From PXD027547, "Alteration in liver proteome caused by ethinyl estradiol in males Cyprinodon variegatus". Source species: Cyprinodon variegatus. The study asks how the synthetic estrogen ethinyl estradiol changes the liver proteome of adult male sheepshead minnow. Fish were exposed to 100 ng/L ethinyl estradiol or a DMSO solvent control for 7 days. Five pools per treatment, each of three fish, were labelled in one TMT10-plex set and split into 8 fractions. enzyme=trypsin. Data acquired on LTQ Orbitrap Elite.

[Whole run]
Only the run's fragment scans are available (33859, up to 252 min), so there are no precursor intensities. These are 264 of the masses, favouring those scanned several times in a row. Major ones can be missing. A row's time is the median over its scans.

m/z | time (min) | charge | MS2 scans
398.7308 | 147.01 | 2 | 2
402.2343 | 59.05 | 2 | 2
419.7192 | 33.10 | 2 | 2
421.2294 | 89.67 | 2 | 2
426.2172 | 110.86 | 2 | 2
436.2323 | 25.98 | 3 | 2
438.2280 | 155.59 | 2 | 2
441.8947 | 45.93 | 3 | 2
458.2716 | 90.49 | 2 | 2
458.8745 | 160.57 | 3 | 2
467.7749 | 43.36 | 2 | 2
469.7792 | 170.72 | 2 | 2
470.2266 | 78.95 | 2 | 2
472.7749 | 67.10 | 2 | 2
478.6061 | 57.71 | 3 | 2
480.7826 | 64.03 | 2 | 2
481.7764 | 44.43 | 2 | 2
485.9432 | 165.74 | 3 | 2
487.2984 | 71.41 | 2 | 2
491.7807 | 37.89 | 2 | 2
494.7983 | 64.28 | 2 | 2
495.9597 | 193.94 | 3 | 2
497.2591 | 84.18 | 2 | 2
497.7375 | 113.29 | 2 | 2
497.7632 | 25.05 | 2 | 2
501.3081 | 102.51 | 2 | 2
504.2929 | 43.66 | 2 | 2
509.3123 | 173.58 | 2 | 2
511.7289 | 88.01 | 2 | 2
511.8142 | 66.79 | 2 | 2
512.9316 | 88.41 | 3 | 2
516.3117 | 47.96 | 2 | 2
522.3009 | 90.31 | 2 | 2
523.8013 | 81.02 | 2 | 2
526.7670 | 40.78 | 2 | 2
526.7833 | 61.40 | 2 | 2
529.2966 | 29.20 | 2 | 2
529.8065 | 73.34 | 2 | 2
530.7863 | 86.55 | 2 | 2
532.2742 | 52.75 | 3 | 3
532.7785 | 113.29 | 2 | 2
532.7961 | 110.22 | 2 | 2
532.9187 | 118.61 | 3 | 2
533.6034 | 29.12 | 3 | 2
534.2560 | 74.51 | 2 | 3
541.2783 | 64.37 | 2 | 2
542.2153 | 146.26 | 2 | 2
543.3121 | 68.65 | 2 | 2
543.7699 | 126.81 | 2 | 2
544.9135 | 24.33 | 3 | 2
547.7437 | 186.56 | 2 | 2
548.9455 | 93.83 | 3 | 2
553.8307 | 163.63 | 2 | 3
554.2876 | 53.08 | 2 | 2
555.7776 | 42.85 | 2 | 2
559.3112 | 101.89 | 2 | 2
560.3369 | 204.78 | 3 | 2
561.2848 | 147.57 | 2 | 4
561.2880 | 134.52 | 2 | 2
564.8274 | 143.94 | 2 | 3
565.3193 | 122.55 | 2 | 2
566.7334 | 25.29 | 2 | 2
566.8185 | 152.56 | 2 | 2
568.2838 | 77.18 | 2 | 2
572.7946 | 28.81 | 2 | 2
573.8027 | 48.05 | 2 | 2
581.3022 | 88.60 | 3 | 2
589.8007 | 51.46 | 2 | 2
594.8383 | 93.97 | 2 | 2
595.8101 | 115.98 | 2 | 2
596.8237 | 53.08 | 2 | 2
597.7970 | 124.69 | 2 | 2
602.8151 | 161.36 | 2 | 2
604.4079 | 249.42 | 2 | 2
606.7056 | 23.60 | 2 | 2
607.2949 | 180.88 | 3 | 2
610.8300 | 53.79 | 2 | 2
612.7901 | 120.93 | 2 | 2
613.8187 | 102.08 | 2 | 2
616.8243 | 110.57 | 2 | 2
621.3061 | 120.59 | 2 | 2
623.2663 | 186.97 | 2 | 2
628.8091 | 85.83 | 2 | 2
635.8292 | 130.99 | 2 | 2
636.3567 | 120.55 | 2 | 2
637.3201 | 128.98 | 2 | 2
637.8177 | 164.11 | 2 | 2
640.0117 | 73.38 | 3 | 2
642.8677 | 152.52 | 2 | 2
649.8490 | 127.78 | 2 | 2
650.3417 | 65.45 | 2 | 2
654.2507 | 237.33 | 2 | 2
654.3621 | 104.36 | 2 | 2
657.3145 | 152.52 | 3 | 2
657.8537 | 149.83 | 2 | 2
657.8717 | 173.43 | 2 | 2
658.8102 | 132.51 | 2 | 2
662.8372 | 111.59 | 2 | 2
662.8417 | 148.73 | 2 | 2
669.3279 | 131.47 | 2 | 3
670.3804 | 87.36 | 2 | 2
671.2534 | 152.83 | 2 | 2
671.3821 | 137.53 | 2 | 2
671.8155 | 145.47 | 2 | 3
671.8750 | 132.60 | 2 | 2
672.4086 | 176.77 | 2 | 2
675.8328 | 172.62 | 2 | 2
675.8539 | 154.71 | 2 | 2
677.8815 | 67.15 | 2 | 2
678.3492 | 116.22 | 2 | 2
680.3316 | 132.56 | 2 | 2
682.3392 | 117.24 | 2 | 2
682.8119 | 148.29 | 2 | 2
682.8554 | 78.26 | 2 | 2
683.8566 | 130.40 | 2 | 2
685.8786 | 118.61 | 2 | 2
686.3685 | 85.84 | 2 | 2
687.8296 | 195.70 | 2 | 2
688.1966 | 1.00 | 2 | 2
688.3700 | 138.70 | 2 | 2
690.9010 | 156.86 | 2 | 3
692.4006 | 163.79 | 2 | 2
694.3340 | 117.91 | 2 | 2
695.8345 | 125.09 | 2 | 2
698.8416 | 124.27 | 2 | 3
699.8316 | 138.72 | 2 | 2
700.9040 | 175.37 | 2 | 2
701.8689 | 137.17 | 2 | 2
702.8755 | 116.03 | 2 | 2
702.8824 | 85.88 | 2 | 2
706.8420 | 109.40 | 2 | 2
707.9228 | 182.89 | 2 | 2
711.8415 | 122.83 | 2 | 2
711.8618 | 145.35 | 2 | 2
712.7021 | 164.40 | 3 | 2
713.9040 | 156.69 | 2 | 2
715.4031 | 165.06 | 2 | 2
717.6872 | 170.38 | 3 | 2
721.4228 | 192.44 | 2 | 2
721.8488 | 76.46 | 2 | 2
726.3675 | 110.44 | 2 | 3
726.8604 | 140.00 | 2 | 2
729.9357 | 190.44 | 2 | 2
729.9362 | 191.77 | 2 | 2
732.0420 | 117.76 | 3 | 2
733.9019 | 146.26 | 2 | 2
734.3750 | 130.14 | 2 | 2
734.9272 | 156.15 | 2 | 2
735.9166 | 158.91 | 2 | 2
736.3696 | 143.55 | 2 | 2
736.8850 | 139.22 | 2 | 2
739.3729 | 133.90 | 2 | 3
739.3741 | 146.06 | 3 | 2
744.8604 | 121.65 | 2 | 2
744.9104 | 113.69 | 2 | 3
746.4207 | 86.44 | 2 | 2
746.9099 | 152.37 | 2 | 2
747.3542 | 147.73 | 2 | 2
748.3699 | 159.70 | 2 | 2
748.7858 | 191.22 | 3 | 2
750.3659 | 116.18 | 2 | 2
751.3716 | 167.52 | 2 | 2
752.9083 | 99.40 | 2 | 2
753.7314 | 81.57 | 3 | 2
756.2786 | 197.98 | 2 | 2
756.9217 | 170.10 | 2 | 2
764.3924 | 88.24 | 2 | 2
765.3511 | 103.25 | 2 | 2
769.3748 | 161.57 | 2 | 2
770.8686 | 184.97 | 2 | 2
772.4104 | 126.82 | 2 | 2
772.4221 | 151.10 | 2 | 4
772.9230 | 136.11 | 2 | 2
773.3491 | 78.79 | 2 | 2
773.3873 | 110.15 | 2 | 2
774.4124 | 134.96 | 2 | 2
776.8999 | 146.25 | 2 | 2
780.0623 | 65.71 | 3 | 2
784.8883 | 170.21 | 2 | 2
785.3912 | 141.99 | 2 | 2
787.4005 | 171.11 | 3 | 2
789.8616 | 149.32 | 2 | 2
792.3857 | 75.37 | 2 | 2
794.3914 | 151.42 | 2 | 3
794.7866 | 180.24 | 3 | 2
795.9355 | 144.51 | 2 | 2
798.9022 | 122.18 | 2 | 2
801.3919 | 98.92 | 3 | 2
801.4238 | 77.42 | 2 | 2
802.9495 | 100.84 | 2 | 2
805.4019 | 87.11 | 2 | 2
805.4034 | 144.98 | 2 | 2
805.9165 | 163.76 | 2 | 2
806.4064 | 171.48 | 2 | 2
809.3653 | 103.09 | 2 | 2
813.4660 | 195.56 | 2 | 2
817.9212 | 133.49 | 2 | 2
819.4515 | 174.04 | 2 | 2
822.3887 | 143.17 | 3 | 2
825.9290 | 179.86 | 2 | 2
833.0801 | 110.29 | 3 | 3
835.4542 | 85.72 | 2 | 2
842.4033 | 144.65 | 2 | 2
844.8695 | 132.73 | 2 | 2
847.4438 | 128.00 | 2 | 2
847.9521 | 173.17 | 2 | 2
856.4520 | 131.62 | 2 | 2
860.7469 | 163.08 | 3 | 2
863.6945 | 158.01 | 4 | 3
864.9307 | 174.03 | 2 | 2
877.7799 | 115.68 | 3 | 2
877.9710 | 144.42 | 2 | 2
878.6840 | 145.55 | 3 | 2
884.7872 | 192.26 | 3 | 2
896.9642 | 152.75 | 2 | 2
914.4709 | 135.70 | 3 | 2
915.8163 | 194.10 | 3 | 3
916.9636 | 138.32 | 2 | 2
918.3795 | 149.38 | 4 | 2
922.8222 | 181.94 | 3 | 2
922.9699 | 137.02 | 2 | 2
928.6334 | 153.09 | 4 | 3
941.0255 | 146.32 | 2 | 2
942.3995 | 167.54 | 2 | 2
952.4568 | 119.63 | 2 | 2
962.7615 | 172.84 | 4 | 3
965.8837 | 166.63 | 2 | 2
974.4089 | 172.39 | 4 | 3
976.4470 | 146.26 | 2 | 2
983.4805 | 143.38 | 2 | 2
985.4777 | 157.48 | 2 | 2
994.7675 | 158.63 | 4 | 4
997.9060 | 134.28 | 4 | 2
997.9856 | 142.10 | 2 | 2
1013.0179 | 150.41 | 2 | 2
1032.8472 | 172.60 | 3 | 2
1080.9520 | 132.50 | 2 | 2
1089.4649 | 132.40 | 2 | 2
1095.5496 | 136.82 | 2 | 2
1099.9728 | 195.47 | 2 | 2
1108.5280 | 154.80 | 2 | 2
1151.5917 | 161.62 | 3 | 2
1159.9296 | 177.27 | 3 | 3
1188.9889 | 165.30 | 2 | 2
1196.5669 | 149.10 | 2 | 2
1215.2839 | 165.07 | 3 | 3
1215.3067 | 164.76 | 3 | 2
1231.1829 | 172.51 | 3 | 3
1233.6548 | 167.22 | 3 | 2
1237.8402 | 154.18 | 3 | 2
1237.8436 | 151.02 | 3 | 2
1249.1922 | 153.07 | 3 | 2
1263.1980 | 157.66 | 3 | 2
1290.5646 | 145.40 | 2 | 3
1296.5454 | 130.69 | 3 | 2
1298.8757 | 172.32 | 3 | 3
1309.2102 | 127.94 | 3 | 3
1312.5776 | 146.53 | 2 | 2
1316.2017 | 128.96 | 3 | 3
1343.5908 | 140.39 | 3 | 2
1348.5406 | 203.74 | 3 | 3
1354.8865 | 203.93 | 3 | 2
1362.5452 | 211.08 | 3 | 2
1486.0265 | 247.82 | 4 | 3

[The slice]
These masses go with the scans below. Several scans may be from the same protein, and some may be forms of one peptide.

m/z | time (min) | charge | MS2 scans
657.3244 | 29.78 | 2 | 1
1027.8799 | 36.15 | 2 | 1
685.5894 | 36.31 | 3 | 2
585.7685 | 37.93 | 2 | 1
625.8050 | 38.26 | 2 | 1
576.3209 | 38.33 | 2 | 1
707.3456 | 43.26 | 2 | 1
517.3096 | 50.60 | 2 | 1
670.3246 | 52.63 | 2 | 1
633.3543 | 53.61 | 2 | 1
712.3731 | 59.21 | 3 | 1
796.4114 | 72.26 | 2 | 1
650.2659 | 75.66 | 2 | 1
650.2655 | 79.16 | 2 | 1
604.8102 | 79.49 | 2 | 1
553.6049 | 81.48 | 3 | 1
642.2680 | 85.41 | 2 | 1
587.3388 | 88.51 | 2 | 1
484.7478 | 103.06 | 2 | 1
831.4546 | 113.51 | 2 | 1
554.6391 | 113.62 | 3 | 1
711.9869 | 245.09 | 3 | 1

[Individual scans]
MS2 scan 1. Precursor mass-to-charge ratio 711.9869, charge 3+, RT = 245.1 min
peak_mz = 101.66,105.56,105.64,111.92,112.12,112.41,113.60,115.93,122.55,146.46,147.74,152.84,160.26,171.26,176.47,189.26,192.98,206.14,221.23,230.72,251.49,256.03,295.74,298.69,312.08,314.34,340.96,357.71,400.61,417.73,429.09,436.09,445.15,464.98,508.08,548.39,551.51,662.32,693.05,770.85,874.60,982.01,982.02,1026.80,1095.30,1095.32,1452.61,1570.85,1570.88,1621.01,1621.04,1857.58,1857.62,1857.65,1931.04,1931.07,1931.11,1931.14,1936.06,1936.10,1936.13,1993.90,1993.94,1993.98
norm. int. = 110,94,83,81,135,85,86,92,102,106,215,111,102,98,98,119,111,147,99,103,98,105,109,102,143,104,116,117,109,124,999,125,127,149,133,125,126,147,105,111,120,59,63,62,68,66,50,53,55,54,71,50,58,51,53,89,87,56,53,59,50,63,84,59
Ranked matches: unknown

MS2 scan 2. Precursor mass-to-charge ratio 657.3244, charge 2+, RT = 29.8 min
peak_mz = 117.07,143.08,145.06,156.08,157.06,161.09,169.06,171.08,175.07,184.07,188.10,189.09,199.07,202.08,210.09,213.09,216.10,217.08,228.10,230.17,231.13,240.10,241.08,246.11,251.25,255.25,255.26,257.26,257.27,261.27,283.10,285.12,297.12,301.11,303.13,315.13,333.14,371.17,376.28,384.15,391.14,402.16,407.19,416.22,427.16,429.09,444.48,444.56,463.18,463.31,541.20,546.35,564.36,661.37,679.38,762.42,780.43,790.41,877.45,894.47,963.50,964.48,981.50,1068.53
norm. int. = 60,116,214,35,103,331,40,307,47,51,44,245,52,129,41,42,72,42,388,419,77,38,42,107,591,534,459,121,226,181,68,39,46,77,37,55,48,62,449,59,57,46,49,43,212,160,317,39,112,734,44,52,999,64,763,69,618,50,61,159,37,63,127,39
Ranked matches:
1. TSGSSNTDTSK(+229.16) (prob. 99%)
Source protein: Non-selective voltage-gated ion channel VDAC2 (A0A3Q2FYY3)
Identified fragments:
117.07,SG-28 internal
145.06,SG internal
157.06,SS-18 internal
161.09,a(2)
171.08,b(2)-18
175.07,SS internal
184.07,SN-18 internal
188.10,NT-28 internal
189.09,b(2)
199.07,TD-18 internal
202.08,SN internal
216.10,NT internal
217.08,TD internal
228.10,b(3)-18
230.17,intact tag
246.11,b(3)
285.12,SNT-18 internal
303.13,SNT internal
315.13,b(4)-18
333.14,b(4)
376.28,y(1)
402.16,b(5)-18
463.31,y(2)
546.35,y(3)-18
564.36,y(3)
661.37,y(4)-18
679.38,y(4)
762.42,y(5)-18
780.43,y(5)
877.45,y(6)-17
894.47,y(6)
963.50,y(7)-18
964.48,y(7)-17
981.50,y(7)

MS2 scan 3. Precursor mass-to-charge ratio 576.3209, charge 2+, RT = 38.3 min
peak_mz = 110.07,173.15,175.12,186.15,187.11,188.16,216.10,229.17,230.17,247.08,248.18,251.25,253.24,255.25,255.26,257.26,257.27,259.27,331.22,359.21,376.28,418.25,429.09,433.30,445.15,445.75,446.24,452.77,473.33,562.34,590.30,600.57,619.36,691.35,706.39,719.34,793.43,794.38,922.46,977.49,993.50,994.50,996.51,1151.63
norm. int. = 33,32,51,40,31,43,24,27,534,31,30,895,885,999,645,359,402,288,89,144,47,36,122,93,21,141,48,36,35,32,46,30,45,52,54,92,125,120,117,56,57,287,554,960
Ranked matches:
1. (+229.16)-ESSGEGK(+229.16) (prob. 90%)
Source protein: Cordon-bleu WH2 repeat protein (A0A3Q2DIW2)
Identified fragments:
230.17,intact tag
331.22,a(1)
359.21,b(1)
376.28,y(1)
418.25,a(2)
433.30,y(2)
446.24,b(2)
562.34,y(3)
590.30,b(4)
619.36,y(4)
691.35,a(5)
706.39,y(5)
719.34,b(5)
793.43,y(6)
1151.63,p

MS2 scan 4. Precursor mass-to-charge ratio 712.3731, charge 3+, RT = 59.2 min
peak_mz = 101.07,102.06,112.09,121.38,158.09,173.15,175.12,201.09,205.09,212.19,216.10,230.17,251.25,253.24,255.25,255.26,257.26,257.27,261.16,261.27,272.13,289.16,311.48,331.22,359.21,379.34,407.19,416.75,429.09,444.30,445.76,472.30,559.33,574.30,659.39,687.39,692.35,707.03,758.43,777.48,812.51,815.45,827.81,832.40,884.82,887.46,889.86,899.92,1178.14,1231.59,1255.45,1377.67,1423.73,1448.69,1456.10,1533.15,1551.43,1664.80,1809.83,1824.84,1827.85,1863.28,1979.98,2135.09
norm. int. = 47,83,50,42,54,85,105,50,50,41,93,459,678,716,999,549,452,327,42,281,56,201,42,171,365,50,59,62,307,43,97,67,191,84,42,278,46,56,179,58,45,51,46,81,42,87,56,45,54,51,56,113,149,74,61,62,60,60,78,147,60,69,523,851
Ranked matches:
1. (+229.16)-EISQAETGEEGK(+229.16)ENR (prob. 99%)
Source protein: Ubiquitin associated protein 2-like (A0A3Q2D859)
Identified fragments:
101.07,imm(Q)
102.06,imm(E)
112.09,imm(R-17)
158.09,y(1)-17
175.12,y(1)
230.17,intact tag
272.13,y(2)-17
289.16,y(2)
331.22,a(1)
359.21,b(1)
416.75,y(5)^2+
444.30,a(2)
472.30,b(2)
559.33,b(3)
574.30,y(8)^2+
659.39,a(4)
687.39,b(4)
758.43,b(5)
815.45,y(5)-17
832.40,y(13)^2+
887.46,b(6)
1231.59,y(9)-17
1377.67,y(10)
1448.69,y(11)
2135.09,p

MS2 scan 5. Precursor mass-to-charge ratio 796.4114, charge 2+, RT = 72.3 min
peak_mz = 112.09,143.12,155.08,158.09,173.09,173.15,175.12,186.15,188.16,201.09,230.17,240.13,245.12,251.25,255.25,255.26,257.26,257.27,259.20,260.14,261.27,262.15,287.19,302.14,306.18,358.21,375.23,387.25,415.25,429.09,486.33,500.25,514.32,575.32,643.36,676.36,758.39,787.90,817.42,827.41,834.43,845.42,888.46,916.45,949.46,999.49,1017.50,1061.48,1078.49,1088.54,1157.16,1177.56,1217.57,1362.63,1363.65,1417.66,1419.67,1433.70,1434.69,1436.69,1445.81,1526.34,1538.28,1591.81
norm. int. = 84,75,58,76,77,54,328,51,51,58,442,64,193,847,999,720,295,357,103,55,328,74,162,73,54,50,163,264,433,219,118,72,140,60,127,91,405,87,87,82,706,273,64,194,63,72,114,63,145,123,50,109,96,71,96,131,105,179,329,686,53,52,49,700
Ranked matches:
1. (+229.16)-GQVEDSATAEISR (prob. 99%)
Source protein: malate synthase (A0A3Q2C8C9)
Identified fragments:
112.09,imm(R-17)
158.09,y(1)-17
175.12,y(1)
230.17,intact tag
245.12,y(2)-17
259.20,a(1)
262.15,y(2)
287.19,b(1)
302.14,TAE internal
358.21,y(3)-17
375.23,y(3)
387.25,a(2)
415.25,b(2)
486.33,a(3)
514.32,b(3)
575.32,y(5)
643.36,b(4)
676.36,y(6)
758.39,b(5)
787.90,p-17^2+
817.42,a(6)
827.41,b(6)-18
834.43,y(8)
845.42,b(6)
888.46,a(7)
916.45,b(7)
949.46,y(9)
999.49,b(8)-18
1017.50,b(8)
1061.48,y(10)-17
1078.49,y(10)
1088.54,b(9)
1177.56,y(11)
1217.57,b(10)
1591.81,p

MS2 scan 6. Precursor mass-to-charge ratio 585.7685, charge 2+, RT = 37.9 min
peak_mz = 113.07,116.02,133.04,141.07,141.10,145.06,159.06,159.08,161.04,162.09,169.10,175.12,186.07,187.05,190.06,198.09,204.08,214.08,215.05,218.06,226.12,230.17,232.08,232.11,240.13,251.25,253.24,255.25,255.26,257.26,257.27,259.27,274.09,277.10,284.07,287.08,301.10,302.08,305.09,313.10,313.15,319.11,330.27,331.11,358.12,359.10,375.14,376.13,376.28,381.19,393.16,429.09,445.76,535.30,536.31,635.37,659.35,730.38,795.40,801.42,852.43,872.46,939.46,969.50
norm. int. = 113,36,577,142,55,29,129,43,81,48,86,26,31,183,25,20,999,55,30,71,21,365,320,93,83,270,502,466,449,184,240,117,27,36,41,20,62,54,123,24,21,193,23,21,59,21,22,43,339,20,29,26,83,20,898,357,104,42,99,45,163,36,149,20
Ranked matches:
1. C(+57.02)ASGC(+57.02)VC(+57.02)K(+229.16) (prob. 99%)
Source protein: Metallothionein (A0A3Q2FS41)
Identified fragments:
133.04,a(1)
141.07,AS-18 internal
145.06,SG internal
159.08,AS internal
190.06,GC(+57.02)-28 internal
204.08,a(2)
218.06,GC(+57.02) internal
230.17,intact tag
232.08,b(2)
287.08,SGC(+57.02)-18 internal
301.10,b(3)-18
305.09,SGC(+57.02) internal
319.11,b(3)
358.12,b(4)-18
376.13,b(4)
376.28,y(1)
536.31,y(2)
635.37,y(3)
795.40,y(4)
852.43,y(5)
939.46,y(6)

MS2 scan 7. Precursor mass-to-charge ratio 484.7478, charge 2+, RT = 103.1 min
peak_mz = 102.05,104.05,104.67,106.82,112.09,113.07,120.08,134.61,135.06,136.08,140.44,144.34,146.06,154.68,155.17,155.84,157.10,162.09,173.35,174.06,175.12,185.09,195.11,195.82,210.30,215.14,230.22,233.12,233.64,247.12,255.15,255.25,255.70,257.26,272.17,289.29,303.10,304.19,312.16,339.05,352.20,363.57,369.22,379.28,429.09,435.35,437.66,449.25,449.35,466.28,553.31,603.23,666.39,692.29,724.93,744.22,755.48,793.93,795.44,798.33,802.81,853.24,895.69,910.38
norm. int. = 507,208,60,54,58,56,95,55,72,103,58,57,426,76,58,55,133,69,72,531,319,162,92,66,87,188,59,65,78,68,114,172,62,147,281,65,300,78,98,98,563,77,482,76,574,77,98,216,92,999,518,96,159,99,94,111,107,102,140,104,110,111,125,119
Ranked matches:
1. (+42.01)-MELSPPPR (prob. 99%)
Source protein: malate synthase (A0A3Q2C8C9)
Identified fragments:
102.05,imm(E)
104.05,imm(M)
112.09,imm(R-17)
146.06,a(1)
157.10,SP-28 internal
174.06,b(1)
175.12,y(1)
185.09,SP internal
195.11,PP internal
233.64,y(4)^2+
255.15,y(2)-17
272.17,y(2)
303.10,b(2)
352.20,y(3)-17
369.22,y(3)
449.25,y(4)-17
466.28,y(4)
553.31,y(5)
666.39,y(6)
795.44,y(7)

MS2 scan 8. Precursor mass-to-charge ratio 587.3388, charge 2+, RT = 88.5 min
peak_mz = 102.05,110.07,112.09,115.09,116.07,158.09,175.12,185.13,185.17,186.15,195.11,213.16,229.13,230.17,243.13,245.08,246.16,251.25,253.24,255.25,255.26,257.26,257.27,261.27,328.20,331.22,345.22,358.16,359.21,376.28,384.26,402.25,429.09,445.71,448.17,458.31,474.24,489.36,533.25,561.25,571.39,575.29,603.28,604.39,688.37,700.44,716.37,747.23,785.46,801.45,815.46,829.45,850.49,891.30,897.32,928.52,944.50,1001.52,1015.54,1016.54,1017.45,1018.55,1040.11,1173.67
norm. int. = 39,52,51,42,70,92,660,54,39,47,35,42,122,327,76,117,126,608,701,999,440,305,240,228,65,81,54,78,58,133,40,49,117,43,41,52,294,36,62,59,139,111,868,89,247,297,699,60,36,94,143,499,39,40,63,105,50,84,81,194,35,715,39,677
Ranked matches:
1. (+229.16)-EDEILVAR (prob. 99%)
Source protein: Chromobox homolog 5 (HP1 alpha homolog, Drosophila) (A0A3Q2CXC6)
Identified fragments:
102.05,imm(E)
112.09,imm(R-17)
158.09,y(1)-17
175.12,y(1)
229.13,y(2)-17
230.17,intact tag
246.16,y(2)
328.20,y(3)-17
331.22,a(1)
345.22,y(3)
358.16,DEI internal
359.21,b(1)
458.31,y(4)
474.24,b(2)
571.39,y(5)
575.29,a(3)
603.28,b(3)
688.37,a(4)
700.44,y(6)
716.37,b(4)
801.45,a(5)
815.46,y(7)
829.45,b(5)
928.52,b(6)
1173.67,p

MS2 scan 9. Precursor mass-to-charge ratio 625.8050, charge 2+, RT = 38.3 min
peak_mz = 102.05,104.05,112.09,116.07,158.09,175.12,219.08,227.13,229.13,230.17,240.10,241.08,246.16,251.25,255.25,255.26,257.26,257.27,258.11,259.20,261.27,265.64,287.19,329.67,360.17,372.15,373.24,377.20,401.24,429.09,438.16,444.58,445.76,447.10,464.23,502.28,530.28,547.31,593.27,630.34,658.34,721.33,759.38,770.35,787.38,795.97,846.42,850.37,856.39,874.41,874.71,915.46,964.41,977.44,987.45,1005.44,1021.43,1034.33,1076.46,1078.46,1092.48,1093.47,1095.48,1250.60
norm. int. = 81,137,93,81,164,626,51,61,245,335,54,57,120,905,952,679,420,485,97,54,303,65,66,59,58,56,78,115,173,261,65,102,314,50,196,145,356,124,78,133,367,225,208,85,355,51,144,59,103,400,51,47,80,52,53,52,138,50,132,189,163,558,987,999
Ranked matches:
1. (+229.16)-GNEQESMAR (prob. 99%)
Source protein: Signal recognition particle 54 kDa protein (A0A3Q2CSJ9)
Identified fragments:
102.05,imm(E)
104.05,imm(M)
112.09,imm(R-17)
158.09,y(1)-17
175.12,y(1)
229.13,y(2)-17
230.17,intact tag
246.16,y(2)
259.20,a(1)
287.19,b(1)
360.17,y(3)-17
372.15,NEQ internal
373.24,a(2)
377.20,y(3)
401.24,b(2)
464.23,y(4)
502.28,a(3)
530.28,b(3)
593.27,y(5)
630.34,a(4)
658.34,b(4)
721.33,y(6)
759.38,a(5)
770.35,b(5)-17
787.38,b(5)
846.42,a(6)
850.37,y(7)
856.39,b(6)-18
874.41,b(6)
964.41,y(8)
987.45,b(7)-18
1250.60,p

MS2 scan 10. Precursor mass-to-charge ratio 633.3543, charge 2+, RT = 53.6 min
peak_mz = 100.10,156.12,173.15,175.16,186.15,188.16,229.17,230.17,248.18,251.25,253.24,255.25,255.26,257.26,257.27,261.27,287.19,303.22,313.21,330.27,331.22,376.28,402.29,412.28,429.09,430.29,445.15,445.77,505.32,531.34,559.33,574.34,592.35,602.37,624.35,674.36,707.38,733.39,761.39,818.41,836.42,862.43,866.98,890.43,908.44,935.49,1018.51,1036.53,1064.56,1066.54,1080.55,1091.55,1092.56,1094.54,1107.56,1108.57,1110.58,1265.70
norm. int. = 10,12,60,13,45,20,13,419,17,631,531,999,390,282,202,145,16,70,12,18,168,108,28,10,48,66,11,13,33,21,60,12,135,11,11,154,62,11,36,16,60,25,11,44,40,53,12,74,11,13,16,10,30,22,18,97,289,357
Ranked matches:
1. (+229.16)-TVEDSEK(+229.16) (prob. 99%)
Source protein: Tripartite motif-containing protein 16-like (A0A3Q2FRB3)
Identified fragments:
230.17,intact tag
303.22,a(1)
331.22,b(1)
376.28,y(1)
402.29,a(2)
412.28,b(2)-18
430.29,b(2)
505.32,y(2)
531.34,a(3)
559.33,b(3)
574.34,y(3)-18
592.35,y(3)
624.35,p-18^2+
674.36,b(4)
707.38,y(4)
733.39,a(5)
761.39,b(5)
818.41,y(5)-18
836.42,y(5)
890.43,b(6)
935.49,y(6)
1265.70,p

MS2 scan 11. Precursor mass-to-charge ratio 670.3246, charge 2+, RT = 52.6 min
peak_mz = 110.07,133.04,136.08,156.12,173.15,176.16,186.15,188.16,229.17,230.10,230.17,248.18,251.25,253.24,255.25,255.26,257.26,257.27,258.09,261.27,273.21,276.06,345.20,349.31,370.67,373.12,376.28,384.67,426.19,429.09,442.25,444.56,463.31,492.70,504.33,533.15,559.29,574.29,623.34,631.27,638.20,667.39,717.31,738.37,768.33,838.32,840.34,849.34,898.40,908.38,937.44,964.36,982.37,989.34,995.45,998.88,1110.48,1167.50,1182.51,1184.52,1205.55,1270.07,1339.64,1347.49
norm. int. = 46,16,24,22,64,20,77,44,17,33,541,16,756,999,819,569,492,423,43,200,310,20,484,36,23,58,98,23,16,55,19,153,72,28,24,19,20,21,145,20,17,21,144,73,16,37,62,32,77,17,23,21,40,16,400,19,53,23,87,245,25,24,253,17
Ranked matches:
1. (+229.16)-DPC(+57.02)DC(+57.02)SK(+229.16) (prob. 99%)
Source protein: Metallothionein (A0A3Q2FS41)
Identified fragments:
133.04,imm(C(cam))
230.17,intact tag
345.20,b(1)
376.28,y(1)
442.25,b(2)
463.31,y(2)
574.29,a(3)
623.34,y(3)
717.31,b(4)
738.37,y(4)
898.40,y(5)
964.36,b(6)
995.45,y(6)
1339.64,p

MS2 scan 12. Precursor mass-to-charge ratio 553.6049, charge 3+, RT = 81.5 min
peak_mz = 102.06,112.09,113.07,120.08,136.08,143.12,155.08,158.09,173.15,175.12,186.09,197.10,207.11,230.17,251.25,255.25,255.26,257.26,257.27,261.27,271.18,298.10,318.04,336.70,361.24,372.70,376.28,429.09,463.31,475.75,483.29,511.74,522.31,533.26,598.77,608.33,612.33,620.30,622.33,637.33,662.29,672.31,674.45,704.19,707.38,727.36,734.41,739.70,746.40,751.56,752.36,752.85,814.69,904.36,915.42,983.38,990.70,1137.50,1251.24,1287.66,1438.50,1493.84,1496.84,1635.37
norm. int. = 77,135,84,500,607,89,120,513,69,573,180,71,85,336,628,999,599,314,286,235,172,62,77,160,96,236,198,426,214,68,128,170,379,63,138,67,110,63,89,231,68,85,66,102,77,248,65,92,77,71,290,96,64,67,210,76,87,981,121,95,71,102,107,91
Ranked matches:
1. (+229.16)-GGREDYDDSFLR (prob. 90%)
Source protein: Lipolysis stimulated lipoprotein receptor (A0A3Q2D3A1)
Identified fragments:
102.06,imm(E)
112.09,imm(R-17)
120.08,imm(F)
136.08,imm(Y)
158.09,y(1)-17
175.12,y(1)
230.17,intact tag
271.18,y(2)-17
372.70,b(5)^2+
483.29,b(3)-17
511.74,b(7)^2+
522.31,y(4)
612.33,b(4)-17
637.33,y(5)
727.36,b(5)-17
752.36,y(6)
915.42,y(7)
1137.50,b(8)

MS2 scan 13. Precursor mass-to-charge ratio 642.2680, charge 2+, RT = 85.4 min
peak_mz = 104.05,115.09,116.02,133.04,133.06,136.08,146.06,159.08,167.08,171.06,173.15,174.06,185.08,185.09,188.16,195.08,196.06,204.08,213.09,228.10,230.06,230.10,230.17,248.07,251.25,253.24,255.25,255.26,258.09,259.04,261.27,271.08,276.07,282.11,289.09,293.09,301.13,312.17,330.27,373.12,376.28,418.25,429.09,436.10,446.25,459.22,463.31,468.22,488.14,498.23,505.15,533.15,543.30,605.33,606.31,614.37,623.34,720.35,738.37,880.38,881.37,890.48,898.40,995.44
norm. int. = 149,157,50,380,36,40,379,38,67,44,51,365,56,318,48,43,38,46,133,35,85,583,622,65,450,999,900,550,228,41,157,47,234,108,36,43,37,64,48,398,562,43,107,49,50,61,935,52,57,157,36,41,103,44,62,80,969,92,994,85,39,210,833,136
Against scan 11, this peptide measures about 56.11 Da lighter. Recurring here: that scan's y(1), y(2), y(3), y(4), y(5) and y(6). Moved by the same mass: that scan's b(1) to 289.09 (b(2) here).
Ranked matches:
1. (+42.01)-MDPC(+57.02)DC(+57.02)SK(+229.16) (prob. 99%)
Source protein: Metallothionein (A0A3Q2FS41)
Identified fragments:
104.05,imm(M)
133.04,imm(C(cam))
146.06,a(1)
174.06,b(1)
185.09,DP-28 internal
213.09,DP internal
230.06,C(+57.02)S-18 internal
230.10,PC(+57.02)-28 internal
230.17,intact tag
248.07,C(+57.02)S internal
258.09,PC(+57.02) internal
271.08,b(2)-18
276.07,C(+57.02)D internal
289.09,b(2)
373.12,DPC(+57.02) internal
376.28,y(1)
436.10,C(+57.02)DC(+57.02) internal
463.31,y(2)
488.14,DPC(+57.02)D internal
498.23,y(6)^2+
533.15,PC(+57.02)DC(+57.02) internal
605.33,y(3)-18
606.31,y(3)-17
623.34,y(3)
720.35,y(4)-18
738.37,y(4)
880.38,y(5)-18
881.37,y(5)-17
898.40,y(5)
995.44,y(6)

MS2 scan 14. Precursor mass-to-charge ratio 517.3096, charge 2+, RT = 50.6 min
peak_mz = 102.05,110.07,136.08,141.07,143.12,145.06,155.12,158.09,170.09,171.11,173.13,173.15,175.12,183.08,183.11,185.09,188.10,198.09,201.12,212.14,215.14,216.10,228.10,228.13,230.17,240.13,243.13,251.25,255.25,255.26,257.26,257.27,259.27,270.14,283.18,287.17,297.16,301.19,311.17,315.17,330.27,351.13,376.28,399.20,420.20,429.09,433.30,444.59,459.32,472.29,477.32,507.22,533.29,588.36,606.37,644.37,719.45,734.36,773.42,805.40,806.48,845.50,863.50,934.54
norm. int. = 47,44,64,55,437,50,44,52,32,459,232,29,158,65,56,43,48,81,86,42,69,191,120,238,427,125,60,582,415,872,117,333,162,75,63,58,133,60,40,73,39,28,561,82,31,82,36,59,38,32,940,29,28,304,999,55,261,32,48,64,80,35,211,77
Ranked matches:
1. VAGSLETK(+229.16) (prob. 99%)
Source protein: Non-selective voltage-gated ion channel VDAC2 (A0A3Q2FYY3)
Identified fragments:
102.05,imm(E)
143.12,a(2)
145.06,GS internal
171.11,b(2)
173.13,SL-28 internal
183.11,SL-18 internal
198.09,AGS-18 internal
201.12,SL internal
215.14,LE-28 internal
216.10,AGS internal
228.13,b(3)
230.17,intact tag
243.13,LE internal
287.17,a(4)
297.16,b(4)-18
315.17,b(4)
376.28,y(1)
459.32,y(2)-18
477.32,y(2)
588.36,y(3)-18
606.37,y(3)
719.45,y(4)
806.48,y(5)
845.50,y(6)-18
863.50,y(6)
934.54,y(7)

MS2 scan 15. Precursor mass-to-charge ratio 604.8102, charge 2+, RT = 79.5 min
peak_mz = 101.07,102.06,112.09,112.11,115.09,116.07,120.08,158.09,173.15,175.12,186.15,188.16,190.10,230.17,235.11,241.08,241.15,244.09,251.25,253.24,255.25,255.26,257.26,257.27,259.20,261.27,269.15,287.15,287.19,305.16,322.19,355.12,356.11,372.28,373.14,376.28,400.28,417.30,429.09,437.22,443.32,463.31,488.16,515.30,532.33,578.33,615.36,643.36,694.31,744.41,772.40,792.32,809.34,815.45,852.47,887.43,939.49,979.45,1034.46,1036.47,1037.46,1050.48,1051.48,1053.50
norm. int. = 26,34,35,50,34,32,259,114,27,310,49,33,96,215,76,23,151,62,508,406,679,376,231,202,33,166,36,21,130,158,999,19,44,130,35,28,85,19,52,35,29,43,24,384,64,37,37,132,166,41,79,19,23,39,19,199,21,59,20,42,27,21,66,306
Ranked matches:
1. (+229.16)-GIDQEDFR (prob. 99%)
Source protein: Prolyl endopeptidase (A0A3Q2EA85)
Identified fragments:
101.07,imm(Q)
102.06,imm(E)
112.09,imm(R-17)
120.08,imm(F)
158.09,y(1)-17
175.12,y(1)
230.17,intact tag
244.09,DQ internal
259.20,a(1)
287.19,b(1)
305.16,y(2)-17
322.19,y(2)
355.12,DQE-18 internal
372.28,a(2)
373.14,DQE internal
400.28,b(2)
437.22,y(3)
488.16,DQED internal
515.30,b(3)
615.36,a(4)
643.36,b(4)
694.31,y(5)
744.41,a(5)
772.40,b(5)
792.32,y(6)-17
809.34,y(6)
887.43,b(6)

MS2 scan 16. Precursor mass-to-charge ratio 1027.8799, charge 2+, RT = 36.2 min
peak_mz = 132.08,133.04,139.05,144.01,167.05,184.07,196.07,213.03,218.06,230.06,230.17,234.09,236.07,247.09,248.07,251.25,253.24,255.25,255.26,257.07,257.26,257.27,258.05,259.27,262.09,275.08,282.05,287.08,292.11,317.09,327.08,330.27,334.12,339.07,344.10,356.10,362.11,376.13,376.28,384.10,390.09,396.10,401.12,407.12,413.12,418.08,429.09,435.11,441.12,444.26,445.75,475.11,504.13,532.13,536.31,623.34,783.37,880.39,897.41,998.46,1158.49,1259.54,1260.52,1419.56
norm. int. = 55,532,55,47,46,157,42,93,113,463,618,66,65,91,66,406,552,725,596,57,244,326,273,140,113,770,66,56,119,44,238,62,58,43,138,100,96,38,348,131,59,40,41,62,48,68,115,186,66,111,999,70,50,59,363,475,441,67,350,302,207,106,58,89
Ranked matches:
1. C(+57.02)NC(+57.02)GGSC(+57.02)TC(+57.02)TNC(+57.02)SC(+57.02)K(+229.16) (prob. 99%)
Source protein: Metallothionein (A0A3Q2FS41)
Identified fragments:
133.04,a(1)
230.17,intact tag
247.09,a(2)
257.07,b(2)-18
258.05,b(2)-17
275.08,b(2)
344.10,NC(+57.02)S-18 internal
362.11,NC(+57.02)S internal
376.13,C(+57.02)TN internal
376.28,y(1)
407.12,a(3)
418.08,b(3)-17
435.11,b(3)
475.11,b(4)-17
532.13,b(5)-17
536.31,y(2)
623.34,y(3)
783.37,y(4)
880.39,y(5)-17
897.41,y(5)
998.46,y(6)
1158.49,y(7)
1259.54,y(8)
1419.56,y(9)

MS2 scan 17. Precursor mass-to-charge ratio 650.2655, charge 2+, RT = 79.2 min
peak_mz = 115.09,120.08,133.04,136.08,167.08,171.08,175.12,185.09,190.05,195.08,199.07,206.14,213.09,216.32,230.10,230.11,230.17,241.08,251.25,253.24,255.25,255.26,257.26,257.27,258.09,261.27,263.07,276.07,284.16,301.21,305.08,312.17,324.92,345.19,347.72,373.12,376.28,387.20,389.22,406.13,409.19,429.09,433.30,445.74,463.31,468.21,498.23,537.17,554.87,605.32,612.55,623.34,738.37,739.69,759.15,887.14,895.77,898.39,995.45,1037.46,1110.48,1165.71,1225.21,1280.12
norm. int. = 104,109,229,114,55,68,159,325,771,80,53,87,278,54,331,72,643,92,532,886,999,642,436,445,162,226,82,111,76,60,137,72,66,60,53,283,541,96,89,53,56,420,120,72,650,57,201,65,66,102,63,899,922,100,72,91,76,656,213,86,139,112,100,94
Against scan 13, the neutral mass is about 15.99 Da heavier. Shared peaks include scan 13's y(1), y(2), y(3), y(4), y(5), y(6) and y(6)^2+. Moved by the same mass: scan 13's b(1) to 190.05, b(2) to 305.08.
Ranked matches:
1. (+42.01)-M(+15.99)DPC(+57.02)DC(+57.02)SK(+229.16) (prob. 99%)
Source protein: Metallothionein (A0A3Q2FS41)
Identified fragments:
133.04,imm(C(cam))
190.05,b(1)
230.17,intact tag
241.08,b(2)-64
305.08,b(2)
373.12,DPC(+57.02) internal
376.28,y(1)
463.31,y(2)
498.23,y(6)^2+
605.32,y(3)-18
623.34,y(3)
738.37,y(4)
898.39,y(5)
995.45,y(6)
1110.48,y(7)

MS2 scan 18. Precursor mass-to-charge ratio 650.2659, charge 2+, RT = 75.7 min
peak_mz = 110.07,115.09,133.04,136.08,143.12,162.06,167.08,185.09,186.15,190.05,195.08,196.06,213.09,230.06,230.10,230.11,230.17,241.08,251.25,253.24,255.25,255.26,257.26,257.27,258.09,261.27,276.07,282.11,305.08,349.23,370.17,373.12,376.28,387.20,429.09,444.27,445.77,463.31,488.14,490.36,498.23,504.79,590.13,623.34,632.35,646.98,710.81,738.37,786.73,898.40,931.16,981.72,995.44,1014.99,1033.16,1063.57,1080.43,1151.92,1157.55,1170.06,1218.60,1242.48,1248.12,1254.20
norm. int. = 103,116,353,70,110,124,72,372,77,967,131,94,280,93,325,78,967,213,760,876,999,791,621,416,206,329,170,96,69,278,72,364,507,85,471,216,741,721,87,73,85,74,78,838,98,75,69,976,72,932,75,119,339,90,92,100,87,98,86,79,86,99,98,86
Same precursor as scan 17, but 3 min earlier. Recurring here: that scan's b(2), y(1), y(2), y(3), y(4), y(5), y(6) and y(6)^2+.
Ranked matches:
1. (+42.01)-M(+15.99)DPC(+57.02)DC(+57.02)SK(+229.16) (prob. 99%)
Source protein: Metallothionein (A0A3Q2FS41)
Identified fragments:
133.04,imm(C(cam))
162.06,a(1)
190.05,b(1)
230.17,intact tag
241.08,b(2)-64
305.08,b(2)
373.12,DPC(+57.02) internal
376.28,y(1)
463.31,y(2)
488.14,DPC(+57.02)D internal
498.23,y(6)^2+
623.34,y(3)
738.37,y(4)
898.40,y(5)
995.44,y(6)

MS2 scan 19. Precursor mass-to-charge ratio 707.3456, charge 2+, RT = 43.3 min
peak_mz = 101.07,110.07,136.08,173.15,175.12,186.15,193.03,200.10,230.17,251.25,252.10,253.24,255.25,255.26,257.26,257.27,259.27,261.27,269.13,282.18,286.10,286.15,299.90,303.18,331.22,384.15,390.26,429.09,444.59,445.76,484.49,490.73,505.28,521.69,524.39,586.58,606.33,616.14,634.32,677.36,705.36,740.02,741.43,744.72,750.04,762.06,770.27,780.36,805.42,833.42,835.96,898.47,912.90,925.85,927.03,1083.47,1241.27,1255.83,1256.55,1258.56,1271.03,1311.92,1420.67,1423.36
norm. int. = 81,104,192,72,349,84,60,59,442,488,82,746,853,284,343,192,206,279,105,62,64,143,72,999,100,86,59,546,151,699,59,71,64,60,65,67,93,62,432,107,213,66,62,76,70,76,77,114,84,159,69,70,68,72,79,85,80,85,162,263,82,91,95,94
Ranked matches:
1. (+229.16)-TSSEAQYDQR (prob. 99%)
Source protein: SNW domain-containing protein 1 (A0A3Q2CWF5)
Identified fragments:
101.07,imm(Q)
136.08,imm(Y)
175.12,y(1)
230.17,intact tag
286.15,y(2)-17
303.18,y(2)
331.22,b(1)
390.26,a(2)
505.28,b(3)
606.33,a(4)
634.32,b(4)
677.36,a(5)
705.36,b(5)
780.36,y(6)
805.42,a(6)
833.42,b(6)
1083.47,y(9)

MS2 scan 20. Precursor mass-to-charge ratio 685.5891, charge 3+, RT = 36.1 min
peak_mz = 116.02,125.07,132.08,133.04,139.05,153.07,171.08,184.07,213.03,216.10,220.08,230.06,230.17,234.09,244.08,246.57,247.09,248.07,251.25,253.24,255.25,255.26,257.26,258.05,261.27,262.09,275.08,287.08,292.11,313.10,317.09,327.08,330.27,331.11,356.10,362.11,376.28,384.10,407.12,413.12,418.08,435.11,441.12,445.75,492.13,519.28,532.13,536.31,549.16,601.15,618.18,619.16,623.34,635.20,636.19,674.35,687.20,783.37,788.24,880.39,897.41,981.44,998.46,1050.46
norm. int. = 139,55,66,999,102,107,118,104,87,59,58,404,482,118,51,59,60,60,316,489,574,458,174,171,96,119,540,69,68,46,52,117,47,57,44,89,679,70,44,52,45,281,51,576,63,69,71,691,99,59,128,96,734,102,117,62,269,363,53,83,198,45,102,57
Same neutral mass as scan 16, at another charge and at about the same time. Recurring here: scan 16's b(2), b(3), y(1), y(2), y(3), y(4), y(5) and y(6).
Ranked matches:
1. C(+57.02)NC(+57.02)GGSC(+57.02)TC(+57.02)TNC(+57.02)SC(+57.02)K(+229.16) (prob. 99%)
Source protein: Metallothionein (A0A3Q2FS41)
Identified fragments:
133.04,a(1)
216.10,TN internal
220.08,SC(+57.02)-28 internal
230.06,SC(+57.02)-18 internal
230.17,intact tag
234.09,C(+57.02)T-28 internal
244.08,C(+57.02)T-18 internal
247.09,a(2)
248.07,SC(+57.02) internal
258.05,b(2)-17
262.09,C(+57.02)T internal
275.08,b(2)
362.11,NC(+57.02)S internal
376.28,y(1)
407.12,a(3)
418.08,b(3)-17
435.11,b(3)
492.13,b(4)
519.28,y(2)-17
532.13,b(5)-17
536.31,y(2)
549.16,b(5)
618.18,b(6)-18
619.16,b(6)-17
623.34,y(3)
636.19,b(6)
783.37,y(4)
880.39,y(5)-17
897.41,y(5)
981.44,y(6)-17
998.46,y(6)

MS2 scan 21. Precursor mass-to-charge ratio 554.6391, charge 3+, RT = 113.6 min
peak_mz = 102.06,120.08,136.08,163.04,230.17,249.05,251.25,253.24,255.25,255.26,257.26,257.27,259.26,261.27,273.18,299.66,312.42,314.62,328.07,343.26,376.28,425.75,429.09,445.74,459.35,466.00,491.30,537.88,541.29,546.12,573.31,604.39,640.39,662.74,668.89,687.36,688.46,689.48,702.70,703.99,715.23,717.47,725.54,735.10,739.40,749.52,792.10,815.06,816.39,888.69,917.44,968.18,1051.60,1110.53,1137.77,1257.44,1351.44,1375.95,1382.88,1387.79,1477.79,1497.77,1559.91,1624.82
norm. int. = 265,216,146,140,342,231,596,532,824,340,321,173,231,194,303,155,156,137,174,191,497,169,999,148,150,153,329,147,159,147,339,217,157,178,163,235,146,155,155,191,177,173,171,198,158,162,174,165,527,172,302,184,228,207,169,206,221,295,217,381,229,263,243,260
Ranked matches:
1. (+229.16)-LDDNEELIDK(+229.16) (prob. 99%)
Source protein: Signal recognition particle 54 kDa protein (A0A3Q2CSJ9)
Identified fragments:
102.06,imm(E)
230.17,intact tag
343.26,b(1)
376.28,y(1)
491.30,y(2)
573.31,b(3)
604.39,y(3)
687.36,b(4)
717.47,y(4)
816.39,b(5)

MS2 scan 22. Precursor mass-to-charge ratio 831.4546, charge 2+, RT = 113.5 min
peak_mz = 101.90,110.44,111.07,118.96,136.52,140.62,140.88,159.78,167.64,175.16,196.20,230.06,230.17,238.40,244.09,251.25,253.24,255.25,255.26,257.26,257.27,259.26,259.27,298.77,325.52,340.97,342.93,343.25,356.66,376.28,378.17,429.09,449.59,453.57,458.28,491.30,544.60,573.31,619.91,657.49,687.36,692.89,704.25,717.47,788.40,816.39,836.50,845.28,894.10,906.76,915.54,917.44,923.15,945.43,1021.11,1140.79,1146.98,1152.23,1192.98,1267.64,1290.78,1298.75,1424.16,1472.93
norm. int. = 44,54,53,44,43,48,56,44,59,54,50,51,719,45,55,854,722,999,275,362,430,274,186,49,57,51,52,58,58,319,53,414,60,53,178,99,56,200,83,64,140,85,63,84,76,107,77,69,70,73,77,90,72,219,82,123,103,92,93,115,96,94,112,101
Same neutral mass as scan 21, in a different charge state and at about the same time. The peaks in common include scan 21's b(1), b(3), b(4), b(5), y(1), y(2) and y(4).
Ranked matches:
1. (+229.16)-LDDNEELIDK(+229.16) (prob. 90%)
Source protein: Signal recognition particle 54 kDa protein (A0A3Q2CSJ9)
Identified fragments:
230.17,intact tag
343.25,b(1)
376.28,y(1)
458.28,b(2)
491.30,y(2)
573.31,b(3)
687.36,b(4)
717.47,y(4)
788.40,a(5)
816.39,b(5)
917.44,a(6)
945.43,b(6)

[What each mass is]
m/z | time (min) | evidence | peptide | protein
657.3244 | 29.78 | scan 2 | TSGSSNTDTSK(+229.16) | Non-selective voltage-gated ion channel VDAC2 (A0A3Q2FYY3)
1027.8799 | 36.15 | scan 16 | C(+57.02)NC(+57.02)GGSC(+57.02)TC(+57.02)TNC(+57.02)SC(+57.02)K(+229.16) | Metallothionein (A0A3Q2FS41)
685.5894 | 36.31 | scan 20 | C(+57.02)NC(+57.02)GGSC(+57.02)TC(+57.02)TNC(+57.02)SC(+57.02)K(+229.16) | Metallothionein (A0A3Q2FS41)
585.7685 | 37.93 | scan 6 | C(+57.02)ASGC(+57.02)VC(+57.02)K(+229.16) | Metallothionein (A0A3Q2FS41)
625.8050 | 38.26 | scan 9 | (+229.16)-GNEQESMAR | Signal recognition particle 54 kDa protein (A0A3Q2CSJ9)
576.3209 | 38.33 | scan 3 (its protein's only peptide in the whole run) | (+229.16)-ESSGEGK(+229.16) | Cordon-bleu WH2 repeat protein (A0A3Q2DIW2) (rests on one peptide)
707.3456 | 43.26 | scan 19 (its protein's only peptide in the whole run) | (+229.16)-TSSEAQYDQR | SNW domain-containing protein 1 (A0A3Q2CWF5) (rests on one peptide)
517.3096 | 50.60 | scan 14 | VAGSLETK(+229.16) | Non-selective voltage-gated ion channel VDAC2 (A0A3Q2FYY3)
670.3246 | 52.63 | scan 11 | (+229.16)-DPC(+57.02)DC(+57.02)SK(+229.16) | Metallothionein (A0A3Q2FS41)
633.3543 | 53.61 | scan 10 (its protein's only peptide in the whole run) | (+229.16)-TVEDSEK(+229.16) | Tripartite motif-containing protein 16-like (A0A3Q2FRB3) (rests on one peptide)
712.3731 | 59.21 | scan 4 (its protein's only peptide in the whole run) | (+229.16)-EISQAETGEEGK(+229.16)ENR | Ubiquitin associated protein 2-like (A0A3Q2D859) (rests on one peptide)
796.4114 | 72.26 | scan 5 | (+229.16)-GQVEDSATAEISR | malate synthase (A0A3Q2C8C9)
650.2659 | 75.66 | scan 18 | (+42.01)-M(+15.99)DPC(+57.02)DC(+57.02)SK(+229.16) | Metallothionein (A0A3Q2FS41)
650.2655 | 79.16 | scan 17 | (+42.01)-M(+15.99)DPC(+57.02)DC(+57.02)SK(+229.16) | Metallothionein (A0A3Q2FS41)
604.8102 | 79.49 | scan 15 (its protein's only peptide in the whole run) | (+229.16)-GIDQEDFR | Prolyl endopeptidase (A0A3Q2EA85) (rests on one peptide)
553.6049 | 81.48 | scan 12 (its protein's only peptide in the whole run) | (+229.16)-GGREDYDDSFLR | Lipolysis stimulated lipoprotein receptor (A0A3Q2D3A1) (rests on one peptide)
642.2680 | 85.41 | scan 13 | (+42.01)-MDPC(+57.02)DC(+57.02)SK(+229.16) | Metallothionein (A0A3Q2FS41)
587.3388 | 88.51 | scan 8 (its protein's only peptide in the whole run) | (+229.16)-EDEILVAR | Chromobox homolog 5 (HP1 alpha homolog, Drosophila) (A0A3Q2CXC6) (rests on one peptide)
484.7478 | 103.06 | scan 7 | (+42.01)-MELSPPPR | malate synthase (A0A3Q2C8C9)
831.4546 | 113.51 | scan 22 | (+229.16)-LDDNEELIDK(+229.16) | Signal recognition particle 54 kDa protein (A0A3Q2CSJ9)
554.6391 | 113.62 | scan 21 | (+229.16)-LDDNEELIDK(+229.16) | Signal recognition particle 54 kDa protein (A0A3Q2CSJ9)
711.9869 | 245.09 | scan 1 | unassigned | -

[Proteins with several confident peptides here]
- Scans 2 and 14: 2 peptides of Non-selective voltage-gated ion channel VDAC2 (A0A3Q2FYY3). These scans cover residues 43-61 of its 108 residues.
- Scans 5 and 7: 2 peptides of malate synthase (A0A3Q2C8C9). These scans cover residues 1-8 and 417-429 of its 528 residues.
- Scans 6, 11, 13, 16, 17, 18 and 20: 4 peptides of Metallothionein (A0A3Q2FS41). These scans cover residues 1-8, 11-25 and 41-48 of its 58 residues.
- Scans 9, 21 and 22: 2 peptides of Signal recognition particle 54 kDa protein (A0A3Q2CSJ9). These scans cover residues 312-321 and 363-371 of its 504 residues.